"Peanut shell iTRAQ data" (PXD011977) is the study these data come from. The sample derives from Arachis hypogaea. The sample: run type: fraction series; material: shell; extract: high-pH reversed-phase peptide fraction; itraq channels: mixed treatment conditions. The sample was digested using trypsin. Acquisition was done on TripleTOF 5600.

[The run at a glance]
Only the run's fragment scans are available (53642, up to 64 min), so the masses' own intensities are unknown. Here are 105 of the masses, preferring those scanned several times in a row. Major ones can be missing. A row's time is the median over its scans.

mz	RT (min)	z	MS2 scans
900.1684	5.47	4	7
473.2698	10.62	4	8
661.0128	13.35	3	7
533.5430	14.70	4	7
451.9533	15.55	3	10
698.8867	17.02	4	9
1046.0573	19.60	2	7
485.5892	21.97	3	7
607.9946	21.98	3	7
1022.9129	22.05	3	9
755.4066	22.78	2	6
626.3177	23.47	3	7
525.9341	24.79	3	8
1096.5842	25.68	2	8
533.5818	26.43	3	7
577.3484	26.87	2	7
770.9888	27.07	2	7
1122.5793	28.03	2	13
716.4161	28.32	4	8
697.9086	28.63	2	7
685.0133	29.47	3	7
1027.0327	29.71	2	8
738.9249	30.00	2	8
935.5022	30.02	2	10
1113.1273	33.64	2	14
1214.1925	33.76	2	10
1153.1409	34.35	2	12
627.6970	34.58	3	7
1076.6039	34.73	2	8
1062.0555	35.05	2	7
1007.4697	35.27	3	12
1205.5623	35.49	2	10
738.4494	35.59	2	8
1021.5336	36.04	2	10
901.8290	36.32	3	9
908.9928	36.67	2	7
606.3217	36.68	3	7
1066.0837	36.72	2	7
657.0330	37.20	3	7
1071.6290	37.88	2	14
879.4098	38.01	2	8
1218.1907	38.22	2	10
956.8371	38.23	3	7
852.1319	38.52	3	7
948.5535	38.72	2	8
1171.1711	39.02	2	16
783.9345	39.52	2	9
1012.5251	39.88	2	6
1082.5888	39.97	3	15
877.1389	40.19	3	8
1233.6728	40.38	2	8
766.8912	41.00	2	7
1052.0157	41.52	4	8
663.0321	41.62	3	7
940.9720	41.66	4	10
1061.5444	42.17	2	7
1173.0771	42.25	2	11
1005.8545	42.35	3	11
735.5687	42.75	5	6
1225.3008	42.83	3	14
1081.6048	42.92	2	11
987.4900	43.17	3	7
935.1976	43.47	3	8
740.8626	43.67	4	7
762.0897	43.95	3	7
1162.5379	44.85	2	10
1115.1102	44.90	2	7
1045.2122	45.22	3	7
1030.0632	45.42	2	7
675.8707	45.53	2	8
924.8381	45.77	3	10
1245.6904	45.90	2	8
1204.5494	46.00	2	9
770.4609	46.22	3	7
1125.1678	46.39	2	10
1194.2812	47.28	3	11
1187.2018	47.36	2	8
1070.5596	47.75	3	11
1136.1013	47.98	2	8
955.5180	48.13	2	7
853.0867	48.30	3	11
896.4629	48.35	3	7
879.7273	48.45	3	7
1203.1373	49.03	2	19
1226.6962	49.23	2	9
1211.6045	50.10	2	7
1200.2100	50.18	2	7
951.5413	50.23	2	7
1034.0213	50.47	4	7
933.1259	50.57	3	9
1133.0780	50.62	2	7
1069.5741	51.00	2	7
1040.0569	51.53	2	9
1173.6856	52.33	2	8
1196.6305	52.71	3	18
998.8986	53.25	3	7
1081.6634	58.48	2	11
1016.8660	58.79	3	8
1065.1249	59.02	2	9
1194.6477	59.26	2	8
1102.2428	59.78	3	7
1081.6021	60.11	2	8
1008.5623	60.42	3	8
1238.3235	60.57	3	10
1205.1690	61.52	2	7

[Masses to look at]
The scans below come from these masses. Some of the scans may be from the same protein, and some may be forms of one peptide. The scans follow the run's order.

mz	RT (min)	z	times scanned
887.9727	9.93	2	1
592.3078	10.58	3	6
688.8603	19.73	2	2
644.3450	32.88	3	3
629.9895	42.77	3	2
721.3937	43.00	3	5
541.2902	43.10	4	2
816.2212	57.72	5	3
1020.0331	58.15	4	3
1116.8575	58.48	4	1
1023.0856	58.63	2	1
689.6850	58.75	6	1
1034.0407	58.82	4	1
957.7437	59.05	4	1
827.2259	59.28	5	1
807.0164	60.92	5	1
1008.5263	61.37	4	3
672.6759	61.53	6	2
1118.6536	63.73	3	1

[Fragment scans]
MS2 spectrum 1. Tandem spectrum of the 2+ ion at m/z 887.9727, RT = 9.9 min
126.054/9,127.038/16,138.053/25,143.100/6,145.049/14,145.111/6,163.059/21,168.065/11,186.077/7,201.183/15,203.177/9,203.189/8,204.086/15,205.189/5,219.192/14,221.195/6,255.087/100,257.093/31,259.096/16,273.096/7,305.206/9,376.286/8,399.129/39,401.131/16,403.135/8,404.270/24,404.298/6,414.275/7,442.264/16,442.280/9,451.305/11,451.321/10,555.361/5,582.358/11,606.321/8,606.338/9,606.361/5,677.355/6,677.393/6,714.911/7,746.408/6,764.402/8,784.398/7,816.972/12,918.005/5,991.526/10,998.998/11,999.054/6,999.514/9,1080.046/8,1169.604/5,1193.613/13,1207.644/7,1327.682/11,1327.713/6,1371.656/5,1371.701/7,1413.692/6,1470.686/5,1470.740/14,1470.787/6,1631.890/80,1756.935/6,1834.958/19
Peptide: [iTRAQ8plex]-VSDASVQSDMK[iTRAQ8plex] (90%)
Fragment ions:
  376.286 a1
  451.321 y1
  582.358 y2
  606.338 b3
  746.408 b5-H2O
  764.402 b5
  784.398 y4
  991.526 b7
  1169.604 y8
  1193.613 b9
  1371.656 y10

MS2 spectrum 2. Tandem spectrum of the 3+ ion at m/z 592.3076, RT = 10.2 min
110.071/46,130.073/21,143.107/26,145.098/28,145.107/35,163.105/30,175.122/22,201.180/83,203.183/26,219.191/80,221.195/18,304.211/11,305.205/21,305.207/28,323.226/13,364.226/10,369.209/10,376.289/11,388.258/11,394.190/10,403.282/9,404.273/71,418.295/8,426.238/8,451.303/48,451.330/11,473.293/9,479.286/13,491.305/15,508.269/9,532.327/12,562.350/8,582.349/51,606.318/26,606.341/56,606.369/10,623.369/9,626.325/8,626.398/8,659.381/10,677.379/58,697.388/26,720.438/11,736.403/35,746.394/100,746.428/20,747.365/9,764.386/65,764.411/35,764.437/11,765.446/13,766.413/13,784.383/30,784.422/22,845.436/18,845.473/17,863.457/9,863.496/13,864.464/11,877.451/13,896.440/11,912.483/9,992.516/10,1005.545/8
Peptide: [iTRAQ8plex]-VSDASVQSDMK[iTRAQ8plex] (99%)
Fragment ions:
  376.289 a1
  606.341 b3
  677.379 b4
  697.388 y3
  746.394 b5-H2O
  764.411 b5
  766.413 y4-H2O
  784.422 y4
  845.473 b6-H2O
  912.483 y5

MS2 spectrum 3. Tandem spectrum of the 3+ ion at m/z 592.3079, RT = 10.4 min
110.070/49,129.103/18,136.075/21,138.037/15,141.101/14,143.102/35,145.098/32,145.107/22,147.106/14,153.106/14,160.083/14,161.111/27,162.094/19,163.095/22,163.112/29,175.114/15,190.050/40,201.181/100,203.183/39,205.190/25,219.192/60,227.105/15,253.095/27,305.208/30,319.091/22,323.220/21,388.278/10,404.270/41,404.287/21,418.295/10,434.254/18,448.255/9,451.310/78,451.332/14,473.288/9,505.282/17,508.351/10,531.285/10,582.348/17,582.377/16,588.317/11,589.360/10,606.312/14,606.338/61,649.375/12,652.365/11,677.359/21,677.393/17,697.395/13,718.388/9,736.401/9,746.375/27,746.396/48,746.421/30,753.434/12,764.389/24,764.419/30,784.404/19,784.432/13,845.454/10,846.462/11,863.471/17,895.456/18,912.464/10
Same precursor as scan 2 and at about the same time. Shared peaks include scan 2's b3, b5, y3, y4 and y5.
Peptide: [iTRAQ8plex]-VSDASVQSDMK[iTRAQ8plex] (99%)
Fragment ions:
  305.208 cleaved tag
  404.287 b1
  451.310 y1
  582.348 y2
  588.317 b3-H2O
  606.338 b3
  649.375 a4
  677.359 b4
  697.395 y3
  746.396 b5-H2O
  764.419 b5
  784.404 y4
  845.454 b6-H2O
  846.462 b6-H2O 13C
  863.471 b6
  895.456 y5-NH3
  912.464 y5

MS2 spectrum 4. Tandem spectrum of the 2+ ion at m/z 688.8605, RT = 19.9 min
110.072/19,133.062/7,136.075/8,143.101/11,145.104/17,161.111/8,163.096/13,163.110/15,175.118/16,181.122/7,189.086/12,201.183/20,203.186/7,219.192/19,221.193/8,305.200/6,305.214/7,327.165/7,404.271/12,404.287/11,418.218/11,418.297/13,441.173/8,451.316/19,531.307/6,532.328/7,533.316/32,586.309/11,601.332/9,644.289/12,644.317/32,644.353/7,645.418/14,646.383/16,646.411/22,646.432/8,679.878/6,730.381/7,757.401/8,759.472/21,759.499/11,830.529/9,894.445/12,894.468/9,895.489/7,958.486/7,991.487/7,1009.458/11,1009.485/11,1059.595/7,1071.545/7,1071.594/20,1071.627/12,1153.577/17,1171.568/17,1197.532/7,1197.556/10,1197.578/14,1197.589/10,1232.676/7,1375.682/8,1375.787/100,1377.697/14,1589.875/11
Peptide: [iTRAQ8plex]-VEIIANDQGN (85%)
Fragment ions:
  133.062 y1
  305.214 cleaved tag
  404.287 b1
  533.316 b2
  646.411 b3
  679.878 parent-H2O 2+
  759.499 b4
  830.529 b5
  1059.595 b7

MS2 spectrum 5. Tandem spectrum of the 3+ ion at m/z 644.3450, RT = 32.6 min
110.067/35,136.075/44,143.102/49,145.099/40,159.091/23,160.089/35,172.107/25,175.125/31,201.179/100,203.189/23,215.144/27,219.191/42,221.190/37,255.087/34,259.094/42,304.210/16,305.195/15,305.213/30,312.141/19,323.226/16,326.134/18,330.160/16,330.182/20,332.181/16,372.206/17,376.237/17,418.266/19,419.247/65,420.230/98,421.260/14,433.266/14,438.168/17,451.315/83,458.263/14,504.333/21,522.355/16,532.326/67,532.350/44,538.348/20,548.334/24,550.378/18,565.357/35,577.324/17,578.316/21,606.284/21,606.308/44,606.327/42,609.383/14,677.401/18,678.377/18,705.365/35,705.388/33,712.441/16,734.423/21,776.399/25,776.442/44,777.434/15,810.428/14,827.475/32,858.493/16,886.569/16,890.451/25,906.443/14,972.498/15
Peptide: [iTRAQ8plex]-DWVANTLDFNK[iTRAQ8plex] (99%)
Fragment ions:
  159.091 immonium W
  305.213 cleaved tag
  420.230 b1
  451.315 y1
  548.334 y2-NH3
  565.357 y2
  578.316 y7 2+
  606.327 b2
  677.401 a3
  705.388 b3
  712.441 y3
  810.428 y4-NH3
  890.451 b5

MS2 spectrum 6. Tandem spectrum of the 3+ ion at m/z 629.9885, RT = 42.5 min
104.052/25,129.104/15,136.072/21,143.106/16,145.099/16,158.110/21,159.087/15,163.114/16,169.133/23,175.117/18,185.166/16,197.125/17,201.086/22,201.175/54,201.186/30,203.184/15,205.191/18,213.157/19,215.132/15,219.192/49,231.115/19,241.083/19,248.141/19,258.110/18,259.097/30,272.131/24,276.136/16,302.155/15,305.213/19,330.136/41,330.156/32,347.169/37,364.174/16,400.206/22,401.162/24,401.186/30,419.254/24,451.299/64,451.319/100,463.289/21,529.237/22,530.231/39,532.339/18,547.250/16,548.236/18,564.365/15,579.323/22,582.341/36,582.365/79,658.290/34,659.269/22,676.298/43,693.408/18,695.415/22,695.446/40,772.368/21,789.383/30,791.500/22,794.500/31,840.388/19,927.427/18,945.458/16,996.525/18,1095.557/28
Peptide: QFAAEEISSMVLMK[iTRAQ8plex] (99%)
Fragment ions:
  104.052 immonium M
  248.141 a2
  276.136 b2
  305.213 cleaved tag
  347.169 b3
  401.186 b4-NH3
  451.319 y1
  529.237 b5-H2O
  530.231 b5-NH3
  547.250 b5
  582.365 y2
  658.290 b6-H2O
  659.269 b6-NH3
  676.298 b6
  695.446 y3
  789.383 b7
  794.500 y4

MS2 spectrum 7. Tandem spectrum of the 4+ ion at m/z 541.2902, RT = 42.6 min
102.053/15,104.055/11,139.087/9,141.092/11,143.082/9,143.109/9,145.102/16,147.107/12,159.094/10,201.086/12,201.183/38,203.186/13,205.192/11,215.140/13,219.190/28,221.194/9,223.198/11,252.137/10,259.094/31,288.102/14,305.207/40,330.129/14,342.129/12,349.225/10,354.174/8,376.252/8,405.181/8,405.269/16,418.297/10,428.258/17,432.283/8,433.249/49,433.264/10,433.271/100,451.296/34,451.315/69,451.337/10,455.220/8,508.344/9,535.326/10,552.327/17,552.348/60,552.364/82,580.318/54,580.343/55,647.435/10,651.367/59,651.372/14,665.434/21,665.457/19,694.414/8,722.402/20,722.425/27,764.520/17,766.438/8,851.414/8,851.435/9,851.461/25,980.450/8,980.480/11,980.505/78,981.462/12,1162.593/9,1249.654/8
Peptide: [iTRAQ8plex]-QFAAEEISSMVLTK[iTRAQ8plex] (99%)
Fragment ions:
  104.055 immonium M
  143.082 int(AA)
  201.086 int(AE)
  215.140 int(LT)
  259.094 int(EE)
  330.129 int(AEE)
  405.181 int(SSMV)
  405.269 a1
  433.271 b1
  451.315 y1
  552.348 a2
  552.364 y2
  580.343 b2
  647.435 y3-H2O
  651.372 b3
  665.457 y3
  722.425 b4
  764.520 y4
  851.461 b5
  980.505 b6
  1162.593 b8-H2O
  1249.654 b9-H2O

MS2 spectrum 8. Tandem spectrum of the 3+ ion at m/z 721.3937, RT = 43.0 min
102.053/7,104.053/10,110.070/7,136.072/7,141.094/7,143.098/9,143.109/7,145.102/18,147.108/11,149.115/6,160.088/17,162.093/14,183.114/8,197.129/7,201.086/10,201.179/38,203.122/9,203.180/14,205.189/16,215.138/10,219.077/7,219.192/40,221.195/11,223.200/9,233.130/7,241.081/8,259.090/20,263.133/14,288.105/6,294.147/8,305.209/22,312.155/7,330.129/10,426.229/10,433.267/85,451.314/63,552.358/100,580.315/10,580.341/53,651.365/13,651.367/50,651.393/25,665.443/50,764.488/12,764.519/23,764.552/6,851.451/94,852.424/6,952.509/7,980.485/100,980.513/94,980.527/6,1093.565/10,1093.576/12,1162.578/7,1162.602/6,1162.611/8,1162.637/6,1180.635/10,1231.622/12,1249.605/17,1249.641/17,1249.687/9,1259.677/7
Same neutral mass as scan 7, in a different charge state and at about the same time. The peaks in common include that scan's b2, b3, b5, b6, y1, y2, y3 and y4.
Peptide: [iTRAQ8plex]-QFAAEEISSMVLTK[iTRAQ8plex] (99%)
Fragment ions:
  102.053 immonium E
  104.053 immonium M
  197.129 int(LT-H2O)
  201.086 int(AE)
  215.138 int(LT)
  219.077 int(SM)
  241.081 int(EE-H2O)
  259.090 int(EE)
  305.209 cleaved tag
  330.129 int(AEE)
  433.267 b1
  451.314 y1
  552.358 y2
  580.341 b2
  651.367 b3
  665.443 y3
  764.519 y4
  851.451 b5
  980.485 b6
  1093.576 b7
  1162.602 b8-H2O
  1180.635 b8
  1249.641 b9-H2O

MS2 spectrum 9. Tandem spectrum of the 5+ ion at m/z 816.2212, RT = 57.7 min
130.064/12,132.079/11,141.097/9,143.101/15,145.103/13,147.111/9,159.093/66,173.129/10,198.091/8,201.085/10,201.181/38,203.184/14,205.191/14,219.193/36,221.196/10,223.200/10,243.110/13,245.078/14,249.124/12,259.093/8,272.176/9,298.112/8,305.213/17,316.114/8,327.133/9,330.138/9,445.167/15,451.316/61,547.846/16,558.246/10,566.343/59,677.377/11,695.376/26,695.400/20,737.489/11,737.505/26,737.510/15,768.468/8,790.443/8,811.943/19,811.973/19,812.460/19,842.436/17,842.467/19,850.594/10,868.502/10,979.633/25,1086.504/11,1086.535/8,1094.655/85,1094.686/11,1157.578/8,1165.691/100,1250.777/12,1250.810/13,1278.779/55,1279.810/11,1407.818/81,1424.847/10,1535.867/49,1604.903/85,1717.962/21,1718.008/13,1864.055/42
Peptide: [iTRAQ8plex]-K[iTRAQ8plex]IEDAIEQSIQWLDSNQLAEADEFEDK[iTRAQ8plex] (99%)
Fragment ions:
  159.093 immonium W
  201.085 int(AE)
  243.110 int(NQ)
  245.078 int(ED)
  305.213 cleaved tag
  316.114 int(EDA)
  330.138 int(SNQ)
  445.167 int(DSNQ)
  451.316 y1
  547.846 b4 2+
  566.343 y2
  677.377 y3-H2O
  695.376 y3
  695.400 b7-H2O 2+
  737.510 b1
  811.973 b9 2+
  842.467 y4
  850.594 b2
  868.502 b10 2+
  979.633 b3
  1086.535 y6
  1094.655 b4
  1157.578 y7
  1165.691 b5
  1278.779 b6
  1407.818 b7
  1535.867 b8
  1604.903 b9-H2O
  1718.008 b10-H2O
  1864.055 b11

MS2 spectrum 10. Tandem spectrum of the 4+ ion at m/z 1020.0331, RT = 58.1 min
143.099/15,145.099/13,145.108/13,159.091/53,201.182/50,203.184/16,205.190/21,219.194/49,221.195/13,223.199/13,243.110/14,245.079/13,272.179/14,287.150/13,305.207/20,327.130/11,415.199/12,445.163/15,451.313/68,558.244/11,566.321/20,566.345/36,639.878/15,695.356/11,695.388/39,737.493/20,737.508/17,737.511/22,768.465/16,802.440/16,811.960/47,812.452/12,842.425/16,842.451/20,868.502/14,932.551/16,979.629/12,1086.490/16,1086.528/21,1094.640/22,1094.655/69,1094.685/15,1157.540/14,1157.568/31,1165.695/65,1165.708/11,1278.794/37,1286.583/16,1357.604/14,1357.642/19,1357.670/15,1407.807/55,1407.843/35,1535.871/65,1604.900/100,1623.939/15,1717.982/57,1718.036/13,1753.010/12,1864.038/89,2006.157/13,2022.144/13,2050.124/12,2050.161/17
The same neutral mass as scan 9, in a different charge state and at about the same time. The peaks in common include scan 9's b10 2+, b11, y1, y2, y3, y4, y6 and y7.
Peptide: [iTRAQ8plex]-K[iTRAQ8plex]IEDAIEQSIQWLDSNQLAEADEFEDK[iTRAQ8plex] (99%)
Fragment ions:
  159.091 immonium W
  243.110 int(NQ)
  245.079 int(ED)
  415.199 int(WLD)
  451.313 y1
  566.345 y2
  695.388 y3
  737.511 b1
  811.960 b9 2+
  842.451 y4
  868.502 b10 2+
  932.551 b11 2+
  979.629 b3
  1086.528 y6
  1094.655 b4
  1157.568 y7
  1165.708 b5
  1278.794 b6
  1286.583 y8
  1357.642 y9
  1407.843 b7
  1535.871 b8
  1604.900 b9-H2O
  1717.982 b10-H2O
  1864.038 b11
  2022.144 a12
  2050.161 b12

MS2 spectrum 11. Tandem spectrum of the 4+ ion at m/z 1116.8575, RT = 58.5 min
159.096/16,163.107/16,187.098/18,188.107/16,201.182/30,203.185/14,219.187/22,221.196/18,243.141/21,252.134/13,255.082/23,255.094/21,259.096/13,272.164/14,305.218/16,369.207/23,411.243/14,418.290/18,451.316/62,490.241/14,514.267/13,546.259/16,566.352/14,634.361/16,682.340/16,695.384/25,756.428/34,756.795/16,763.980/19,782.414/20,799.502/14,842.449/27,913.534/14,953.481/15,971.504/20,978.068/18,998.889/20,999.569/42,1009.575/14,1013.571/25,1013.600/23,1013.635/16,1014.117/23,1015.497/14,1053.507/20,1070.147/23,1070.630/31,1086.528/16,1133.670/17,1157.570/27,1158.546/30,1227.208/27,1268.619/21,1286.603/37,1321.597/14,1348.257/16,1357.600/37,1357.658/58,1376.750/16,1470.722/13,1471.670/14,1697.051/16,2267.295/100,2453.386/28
Peptide: [iTRAQ8plex]-K[iTRAQ8plex]K[iTRAQ8plex]IEDAVEEAIQWLEGNQLAEADEFEDK[iTRAQ8plex] (99%)
Fragment ions:
  451.316 y1
  566.352 y2
  695.384 y3
  763.980 b5 2+
  799.502 b6 2+
  842.449 y4
  953.481 y5-H2O
  971.504 y5
  978.068 b9 2+
  998.889 b18 3+
  1013.600 b10 2+
  1070.147 b11 2+
  1086.528 y6
  1157.570 y7
  1227.208 b13 2+
  1268.619 y8-H2O
  1286.603 y8
  1348.257 b15 2+
  1357.658 y9
  1470.722 y10
  1697.051 b7
  2267.295 b12
  2453.386 b13

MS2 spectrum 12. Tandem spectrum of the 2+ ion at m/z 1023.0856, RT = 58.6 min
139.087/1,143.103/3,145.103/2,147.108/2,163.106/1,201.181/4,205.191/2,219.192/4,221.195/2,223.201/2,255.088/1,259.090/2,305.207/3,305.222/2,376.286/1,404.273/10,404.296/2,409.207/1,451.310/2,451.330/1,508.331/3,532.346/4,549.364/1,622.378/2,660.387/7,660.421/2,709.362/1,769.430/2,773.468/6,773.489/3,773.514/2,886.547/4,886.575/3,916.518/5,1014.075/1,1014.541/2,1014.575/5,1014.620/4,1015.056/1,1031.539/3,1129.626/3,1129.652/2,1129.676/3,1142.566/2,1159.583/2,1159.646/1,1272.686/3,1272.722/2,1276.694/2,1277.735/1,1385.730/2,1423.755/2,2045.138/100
Peptide: [iTRAQ8plex]-VQQLLQDFFNGK[iTRAQ8plex] (99%)
Fragment ions:
  376.286 a1
  404.273 b1
  451.310 y1
  508.331 y2
  532.346 b2
  622.378 y3
  660.387 b3
  773.489 b4
  886.575 b5
  916.518 y5
  1014.075 parent-H2O 2+
  1014.575 parent-NH3 2+
  1014.620 b6
  1031.539 y6
  1129.652 b7
  1142.566 y7-NH3
  1159.583 y7
  1272.686 y8
  1276.694 b8
  1423.755 b9

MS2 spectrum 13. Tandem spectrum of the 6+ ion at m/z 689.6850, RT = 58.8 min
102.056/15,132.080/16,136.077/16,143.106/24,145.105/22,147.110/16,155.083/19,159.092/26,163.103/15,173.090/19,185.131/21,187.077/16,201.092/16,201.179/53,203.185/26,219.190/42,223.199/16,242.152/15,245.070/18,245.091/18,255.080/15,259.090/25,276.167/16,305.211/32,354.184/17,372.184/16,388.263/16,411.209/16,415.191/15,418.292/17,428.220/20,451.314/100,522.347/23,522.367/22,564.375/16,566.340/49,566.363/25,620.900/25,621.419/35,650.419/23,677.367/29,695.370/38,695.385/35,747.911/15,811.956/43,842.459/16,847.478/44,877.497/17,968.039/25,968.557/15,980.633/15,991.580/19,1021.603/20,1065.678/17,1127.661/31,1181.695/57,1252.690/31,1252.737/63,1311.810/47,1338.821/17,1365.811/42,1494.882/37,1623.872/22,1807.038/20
Peptide: [iTRAQ8plex]-TK[iTRAQ8plex]IDDAIEQAIQWLDANQLAEADEFEDK[iTRAQ8plex] at M+1 (40%); alternatively [iTRAQ8plex]-TK[iTRAQ8plex]IDDAIEQAIQWLDAN[Deamidated]QLAEADEFEDK[iTRAQ8plex] (35%); alternatively [iTRAQ8plex]-TK[iTRAQ8plex]IDDAIEQAIQWLDANQ[Deamidated]LAEADEFEDK[iTRAQ8plex] (10%); alternatively [iTRAQ8plex]-TK[iTRAQ8plex]IDDAIEQAIQ[Deamidated]WLDANQLAEADEFEDK[iTRAQ8plex] (5%)
Fragment ions, assuming the first:
  159.092 immonium W
  305.211 cleaved tag
  451.314 y1
  566.340 y2
  677.367 y3-H2O
  695.385 y3
  811.956 b9 2+
  842.459 y4
  847.478 b10 2+
  968.039 b12 2+
  1181.695 b5
  1252.737 b6
  1365.811 b7
  1494.882 b8
  1807.038 b11

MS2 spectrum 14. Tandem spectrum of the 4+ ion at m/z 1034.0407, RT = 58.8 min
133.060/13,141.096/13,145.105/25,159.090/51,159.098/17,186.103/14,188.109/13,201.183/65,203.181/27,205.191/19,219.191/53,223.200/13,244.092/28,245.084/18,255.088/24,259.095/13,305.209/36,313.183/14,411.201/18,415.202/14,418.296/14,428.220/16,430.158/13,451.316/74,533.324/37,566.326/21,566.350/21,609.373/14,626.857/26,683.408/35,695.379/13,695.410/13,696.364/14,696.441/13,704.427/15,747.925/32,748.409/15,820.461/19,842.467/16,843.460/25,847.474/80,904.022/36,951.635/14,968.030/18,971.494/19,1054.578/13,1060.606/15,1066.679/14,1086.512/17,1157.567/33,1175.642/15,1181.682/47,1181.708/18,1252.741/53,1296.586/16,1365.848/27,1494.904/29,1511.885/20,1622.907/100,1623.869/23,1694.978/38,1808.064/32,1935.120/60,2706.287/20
Peptide: [iTRAQ8plex]-TK[iTRAQ8plex]IDDAIEQAIQWLDANQLAEADEFEDK[iTRAQ8plex] at M+1 (70%); alternatively [iTRAQ8plex]-TK[iTRAQ8plex]IDDAIEQAIQWLDAN[Deamidated]QLAEADEFEDK[iTRAQ8plex] (15%); alternatively [iTRAQ8plex]-TK[iTRAQ8plex]IDDAIEQAIQ[Deamidated]WLDANQLAEADEFEDK[iTRAQ8plex] (10%)
Fragment ions, assuming the first:
  159.090 immonium W
  305.209 cleaved tag
  313.183 int(QAI)
  451.316 y1
  566.350 y2
  626.857 b6 2+
  683.408 b7 2+
  695.379 y3
  747.925 b8 2+
  842.467 y4
  847.474 b10 2+
  904.022 b11 2+
  951.635 b3
  968.030 b12 2+
  971.494 y5
  1066.679 b4
  1086.512 y6
  1157.567 y7
  1181.708 b5
  1252.741 b6
  1622.907 b9
  1935.120 b12

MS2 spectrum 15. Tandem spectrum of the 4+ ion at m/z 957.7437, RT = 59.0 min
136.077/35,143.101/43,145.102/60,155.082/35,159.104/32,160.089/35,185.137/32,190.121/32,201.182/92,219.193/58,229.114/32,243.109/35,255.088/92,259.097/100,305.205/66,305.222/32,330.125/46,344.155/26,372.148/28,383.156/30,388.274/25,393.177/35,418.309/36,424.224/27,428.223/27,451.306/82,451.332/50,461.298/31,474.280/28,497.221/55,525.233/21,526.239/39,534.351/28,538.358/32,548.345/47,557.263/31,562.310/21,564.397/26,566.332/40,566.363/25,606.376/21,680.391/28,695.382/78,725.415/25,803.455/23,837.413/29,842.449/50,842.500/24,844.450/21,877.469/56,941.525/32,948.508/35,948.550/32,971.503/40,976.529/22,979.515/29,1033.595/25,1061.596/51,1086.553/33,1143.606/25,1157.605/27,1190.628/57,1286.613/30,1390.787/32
Peptide: TK[iTRAQ8plex]IDDAIEQAIQWLDANQLAEADEFEDK[iTRAQ8plex] (60%)
Fragment ions:
  451.306 y1
  534.351 b2
  548.345 y2-H2O
  566.332 y2
  695.382 y3
  842.449 y4
  877.469 b5
  948.508 b6
  971.503 y5
  1061.596 b7
  1190.628 b8
  1286.613 y8

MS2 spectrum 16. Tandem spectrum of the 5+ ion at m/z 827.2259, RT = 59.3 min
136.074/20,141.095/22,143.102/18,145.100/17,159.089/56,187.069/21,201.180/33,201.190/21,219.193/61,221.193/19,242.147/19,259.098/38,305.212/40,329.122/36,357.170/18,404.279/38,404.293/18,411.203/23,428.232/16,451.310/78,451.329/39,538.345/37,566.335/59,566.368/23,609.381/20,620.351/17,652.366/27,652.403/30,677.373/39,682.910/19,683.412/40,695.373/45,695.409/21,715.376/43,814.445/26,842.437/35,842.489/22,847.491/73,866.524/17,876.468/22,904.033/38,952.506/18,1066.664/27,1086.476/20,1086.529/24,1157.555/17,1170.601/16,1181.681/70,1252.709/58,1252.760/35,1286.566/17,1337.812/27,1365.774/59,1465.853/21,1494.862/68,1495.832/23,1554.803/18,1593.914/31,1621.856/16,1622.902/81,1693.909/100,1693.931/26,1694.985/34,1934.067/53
Peptide: [iTRAQ8plex]-TK[iTRAQ8plex]IDDAIEQAIQWLDANQLAEADEFEDK[iTRAQ8plex] (90%)
Fragment ions:
  159.089 immonium W
  305.212 cleaved tag
  451.310 y1
  566.335 y2
  677.373 y3-H2O
  683.412 b7 2+
  695.373 y3
  842.437 y4
  847.491 b10 2+
  904.033 b11 2+
  1066.664 b4
  1086.529 y6
  1157.555 y7
  1181.681 b5
  1252.760 b6
  1494.862 b8
  1622.902 b9
  1693.931 b10

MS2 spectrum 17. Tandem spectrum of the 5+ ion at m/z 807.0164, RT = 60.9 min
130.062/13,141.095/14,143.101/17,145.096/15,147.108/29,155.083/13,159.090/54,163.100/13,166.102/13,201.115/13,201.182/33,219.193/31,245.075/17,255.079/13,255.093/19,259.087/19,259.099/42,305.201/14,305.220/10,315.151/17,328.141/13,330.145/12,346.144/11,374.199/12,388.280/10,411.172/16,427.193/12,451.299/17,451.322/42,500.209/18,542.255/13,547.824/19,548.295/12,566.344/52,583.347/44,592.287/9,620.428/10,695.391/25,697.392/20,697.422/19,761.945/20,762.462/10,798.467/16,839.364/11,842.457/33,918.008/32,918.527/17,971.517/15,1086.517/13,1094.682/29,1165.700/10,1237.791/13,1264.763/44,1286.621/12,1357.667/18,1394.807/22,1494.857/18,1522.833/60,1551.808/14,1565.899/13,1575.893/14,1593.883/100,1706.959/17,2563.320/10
Compared with scan 16, this peptide measures about 101.05 Da lighter. The peaks in common include scan 16's y1, y2 and y6.
Peptide: [iTRAQ8plex]-K[iTRAQ8plex]IDDAIEQAIQWLDANQLAEADEFEDK[iTRAQ8plex] (90%)
Fragment ions:
  159.090 immonium W
  451.322 y1
  566.344 y2
  695.391 y3
  697.422 b7 2+
  842.457 y4
  971.517 y5
  1086.517 y6
  1264.763 b6
  1286.621 y8
  1357.667 y9
  1575.893 b9-NH3

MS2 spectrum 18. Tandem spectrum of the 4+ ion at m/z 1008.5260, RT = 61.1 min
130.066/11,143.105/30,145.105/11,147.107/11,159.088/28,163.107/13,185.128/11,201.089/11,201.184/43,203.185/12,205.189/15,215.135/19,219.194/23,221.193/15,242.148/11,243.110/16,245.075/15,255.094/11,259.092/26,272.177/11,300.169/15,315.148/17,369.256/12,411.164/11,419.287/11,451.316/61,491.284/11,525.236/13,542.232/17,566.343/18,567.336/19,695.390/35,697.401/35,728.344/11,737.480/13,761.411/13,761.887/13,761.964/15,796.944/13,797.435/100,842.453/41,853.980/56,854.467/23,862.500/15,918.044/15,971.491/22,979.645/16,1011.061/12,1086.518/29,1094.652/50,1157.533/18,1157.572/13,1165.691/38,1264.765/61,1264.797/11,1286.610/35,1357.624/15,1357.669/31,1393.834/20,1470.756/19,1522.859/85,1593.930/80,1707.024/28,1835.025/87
The same neutral mass as scan 17, in a different charge state and at about the same time. The peaks in common include scan 17's b6, y1, y2, y3, y4, y6 and y8.
Peptide: [iTRAQ8plex]-K[iTRAQ8plex]IDDAIEQAIQWLDANQLAEADEFEDK[iTRAQ8plex] (99%)
Fragment ions:
  159.088 immonium W
  369.256 b1 2+
  451.316 y1
  566.343 y2
  567.336 b5-H2O 2+
  695.390 y3
  697.401 b7 2+
  796.944 b9 2+
  842.453 y4
  971.491 y5
  1086.518 y6
  1157.572 y7
  1264.765 b6
  1286.610 y8
  1357.624 y9
  1393.834 b7
  1470.756 y10

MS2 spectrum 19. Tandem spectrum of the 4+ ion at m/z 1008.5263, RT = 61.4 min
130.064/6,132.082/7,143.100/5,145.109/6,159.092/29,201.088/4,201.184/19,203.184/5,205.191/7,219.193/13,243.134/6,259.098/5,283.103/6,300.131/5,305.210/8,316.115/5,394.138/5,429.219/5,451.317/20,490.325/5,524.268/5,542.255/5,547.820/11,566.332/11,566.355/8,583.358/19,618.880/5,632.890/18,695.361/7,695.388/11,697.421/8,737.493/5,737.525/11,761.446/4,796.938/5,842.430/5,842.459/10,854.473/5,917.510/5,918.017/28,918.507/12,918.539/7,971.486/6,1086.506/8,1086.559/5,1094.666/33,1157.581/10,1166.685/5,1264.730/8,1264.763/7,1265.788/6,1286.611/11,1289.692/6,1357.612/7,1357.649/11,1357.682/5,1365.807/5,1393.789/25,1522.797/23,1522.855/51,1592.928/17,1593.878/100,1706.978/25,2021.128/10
The same precursor as scan 18 and at about the same time. Shared peaks include that scan's y2, y3, y4, y5, y6, y7, y8 and y9.
Peptide: [iTRAQ8plex]-K[iTRAQ8plex]IDDAIEQAIQWLDANQLAEADEFEDK[iTRAQ8plex] (99%)
Fragment ions:
  159.092 immonium W
  316.115 int(EAD)
  451.317 y1
  566.355 y2
  632.890 b6 2+
  695.388 y3
  697.421 b7 2+
  737.525 b1
  761.446 b8 2+
  842.459 y4
  971.486 y5
  1086.506 y6
  1157.581 y7
  1264.763 b6
  1286.611 y8
  1357.649 y9
  1393.789 b7
  1592.928 b9

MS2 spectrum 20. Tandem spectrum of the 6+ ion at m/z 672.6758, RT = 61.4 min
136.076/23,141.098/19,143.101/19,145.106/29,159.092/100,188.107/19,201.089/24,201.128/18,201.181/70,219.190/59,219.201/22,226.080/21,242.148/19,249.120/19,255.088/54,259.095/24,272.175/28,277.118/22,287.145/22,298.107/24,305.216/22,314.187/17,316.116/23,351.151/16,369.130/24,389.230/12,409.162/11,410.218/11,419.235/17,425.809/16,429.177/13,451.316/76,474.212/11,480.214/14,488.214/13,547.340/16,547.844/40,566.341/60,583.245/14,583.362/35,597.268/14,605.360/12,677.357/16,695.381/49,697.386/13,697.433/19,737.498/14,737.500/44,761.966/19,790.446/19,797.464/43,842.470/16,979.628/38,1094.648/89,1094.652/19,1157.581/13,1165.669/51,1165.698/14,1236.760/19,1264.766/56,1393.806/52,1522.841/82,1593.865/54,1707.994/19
Same neutral mass as scan 17, in a different charge state and at about the same time. Shared peaks include that scan's b6, y1, y2, y3 and y4.
Peptide: [iTRAQ8plex]-K[iTRAQ8plex]IDDAIEQAIQWLDANQLAEADEFEDK[iTRAQ8plex] (80%)
Fragment ions:
  159.092 immonium W
  425.809 b2 2+
  451.316 y1
  566.341 y2
  695.381 y3
  737.500 b1
  842.470 y4
  1157.581 y7
  1264.766 b6
  1393.806 b7

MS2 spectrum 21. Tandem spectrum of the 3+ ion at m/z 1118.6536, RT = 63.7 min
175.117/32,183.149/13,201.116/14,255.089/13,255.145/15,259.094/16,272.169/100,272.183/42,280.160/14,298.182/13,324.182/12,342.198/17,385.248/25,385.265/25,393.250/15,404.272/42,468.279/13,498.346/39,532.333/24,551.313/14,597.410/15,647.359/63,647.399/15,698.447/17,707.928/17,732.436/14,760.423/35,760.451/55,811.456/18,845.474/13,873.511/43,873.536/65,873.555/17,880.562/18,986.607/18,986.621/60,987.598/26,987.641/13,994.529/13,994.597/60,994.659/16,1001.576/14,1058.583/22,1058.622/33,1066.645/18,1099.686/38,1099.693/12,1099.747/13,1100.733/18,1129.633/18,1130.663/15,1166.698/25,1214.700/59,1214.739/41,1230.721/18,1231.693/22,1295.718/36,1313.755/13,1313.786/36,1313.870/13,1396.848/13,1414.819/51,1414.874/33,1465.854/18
Peptide: [iTRAQ8plex]-VQDLLLLDVTPLSLGLETAGGVM[Oxidation]TVLIPR (70%); alternatively [iTRAQ8plex]-VQDLLLLDVTPLSLGIETAGGVM[Oxidation]TVLIPR (30%)
Fragment ions, assuming the first:
  175.117 y1
  255.145 y2-NH3
  272.169 y2
  342.198 int(DLL)
  385.248 y3
  404.272 b1
  468.279 int(PLSLG)
  498.346 y4
  532.333 b2
  597.410 y5
  647.359 b3
  698.447 y6
  760.451 b4
  845.474 y7
  873.536 b5
  880.562 y8-CH4SO
  986.621 b6
  994.597 y10-CH4SO
  1001.576 y9
  1058.622 y10
  1099.693 b7
  1129.633 y11
  1214.739 b8
  1295.718 y13-CH4SO
  1313.786 b9
  1396.848 b10-H2O
  1414.819 b10

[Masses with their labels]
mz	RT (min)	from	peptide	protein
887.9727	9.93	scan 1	[iTRAQ8plex]-VSDASVQSDMK[iTRAQ8plex]	Heat shock cognate 70 kDa protein (A0A445DA98)
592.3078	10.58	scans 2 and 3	[iTRAQ8plex]-VSDASVQSDMK[iTRAQ8plex]	Heat shock cognate 70 kDa protein (A0A445DA98)
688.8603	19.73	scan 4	[iTRAQ8plex]-VEIIANDQGN	Heat shock cognate 70 kDa protein (A0A445DA98)
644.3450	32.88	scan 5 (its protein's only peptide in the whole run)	[iTRAQ8plex]-DWVANTLDFNK[iTRAQ8plex]	alpha-1,2-Mannosidase (A0A444XBN3) (rests on one peptide)
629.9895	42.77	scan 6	QFAAEEISSMVLMK[iTRAQ8plex]	a variant or close relative of Heat shock cognate 70 kDa protein (A0A445DA98)
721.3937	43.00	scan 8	[iTRAQ8plex]-QFAAEEISSMVLTK[iTRAQ8plex]	Heat shock cognate 70 kDa protein (A0A445DA98)
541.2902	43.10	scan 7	[iTRAQ8plex]-QFAAEEISSMVLTK[iTRAQ8plex]	Heat shock cognate 70 kDa protein (A0A445DA98)
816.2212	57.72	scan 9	[iTRAQ8plex]-K[iTRAQ8plex]IEDAIEQSIQWLDSNQLAEADEFEDK[iTRAQ8plex]	a variant or close relative of Heat shock cognate 70 kDa protein (A0A445DA98)
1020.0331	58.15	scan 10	[iTRAQ8plex]-K[iTRAQ8plex]IEDAIEQSIQWLDSNQLAEADEFEDK[iTRAQ8plex]	a variant or close relative of Heat shock cognate 70 kDa protein (A0A445DA98)
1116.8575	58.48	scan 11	[iTRAQ8plex]-K[iTRAQ8plex]K[iTRAQ8plex]IEDAVEEAIQWLEGNQLAEADEFEDK[iTRAQ8plex]	a variant or close relative of Heat shock cognate 70 kDa protein (A0A445DA98)
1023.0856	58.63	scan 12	[iTRAQ8plex]-VQQLLQDFFNGK[iTRAQ8plex]	Heat shock cognate 70 kDa protein (A0A445DA98)
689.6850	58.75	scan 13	[iTRAQ8plex]-TK[iTRAQ8plex]IDDAIEQAIQWLDANQLAEADEFEDK[iTRAQ8plex] at M+1 (uncertain)	Heat shock cognate 70 kDa protein (A0A445DA98)
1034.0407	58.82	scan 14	[iTRAQ8plex]-TK[iTRAQ8plex]IDDAIEQAIQWLDANQLAEADEFEDK[iTRAQ8plex] at M+1 (uncertain)	Heat shock cognate 70 kDa protein (A0A445DA98)
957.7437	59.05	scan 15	TK[iTRAQ8plex]IDDAIEQAIQWLDANQLAEADEFEDK[iTRAQ8plex] (uncertain)	Heat shock cognate 70 kDa protein (A0A445DA98), if the peptide is right
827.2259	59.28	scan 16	[iTRAQ8plex]-TK[iTRAQ8plex]IDDAIEQAIQWLDANQLAEADEFEDK[iTRAQ8plex]	Heat shock cognate 70 kDa protein (A0A445DA98)
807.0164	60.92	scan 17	[iTRAQ8plex]-K[iTRAQ8plex]IDDAIEQAIQWLDANQLAEADEFEDK[iTRAQ8plex]	Heat shock cognate 70 kDa protein (A0A445DA98)
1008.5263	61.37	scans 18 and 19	[iTRAQ8plex]-K[iTRAQ8plex]IDDAIEQAIQWLDANQLAEADEFEDK[iTRAQ8plex]	Heat shock cognate 70 kDa protein (A0A445DA98)
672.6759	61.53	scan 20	[iTRAQ8plex]-K[iTRAQ8plex]IDDAIEQAIQWLDANQLAEADEFEDK[iTRAQ8plex] (uncertain)	Heat shock cognate 70 kDa protein (A0A445DA98), if the peptide is right
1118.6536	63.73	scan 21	[iTRAQ8plex]-VQDLLLLDVTPLSLGLETAGGVM[Oxidation]TVLIPR (I or L uncertain)	Heat shock cognate 70 kDa protein (A0A445DA98)

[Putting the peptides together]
- Scans 1, 2, 3, 4, 6, 7, 8, 9, 10, 11, 12, 13, 14, 16, 17, 18, 19 and 21: 10 peptides of Heat shock cognate 70 kDa protein (Ahy_A04g017187, A0A445DA98) or of its close relatives. Scans 15 and 20 may belong here too.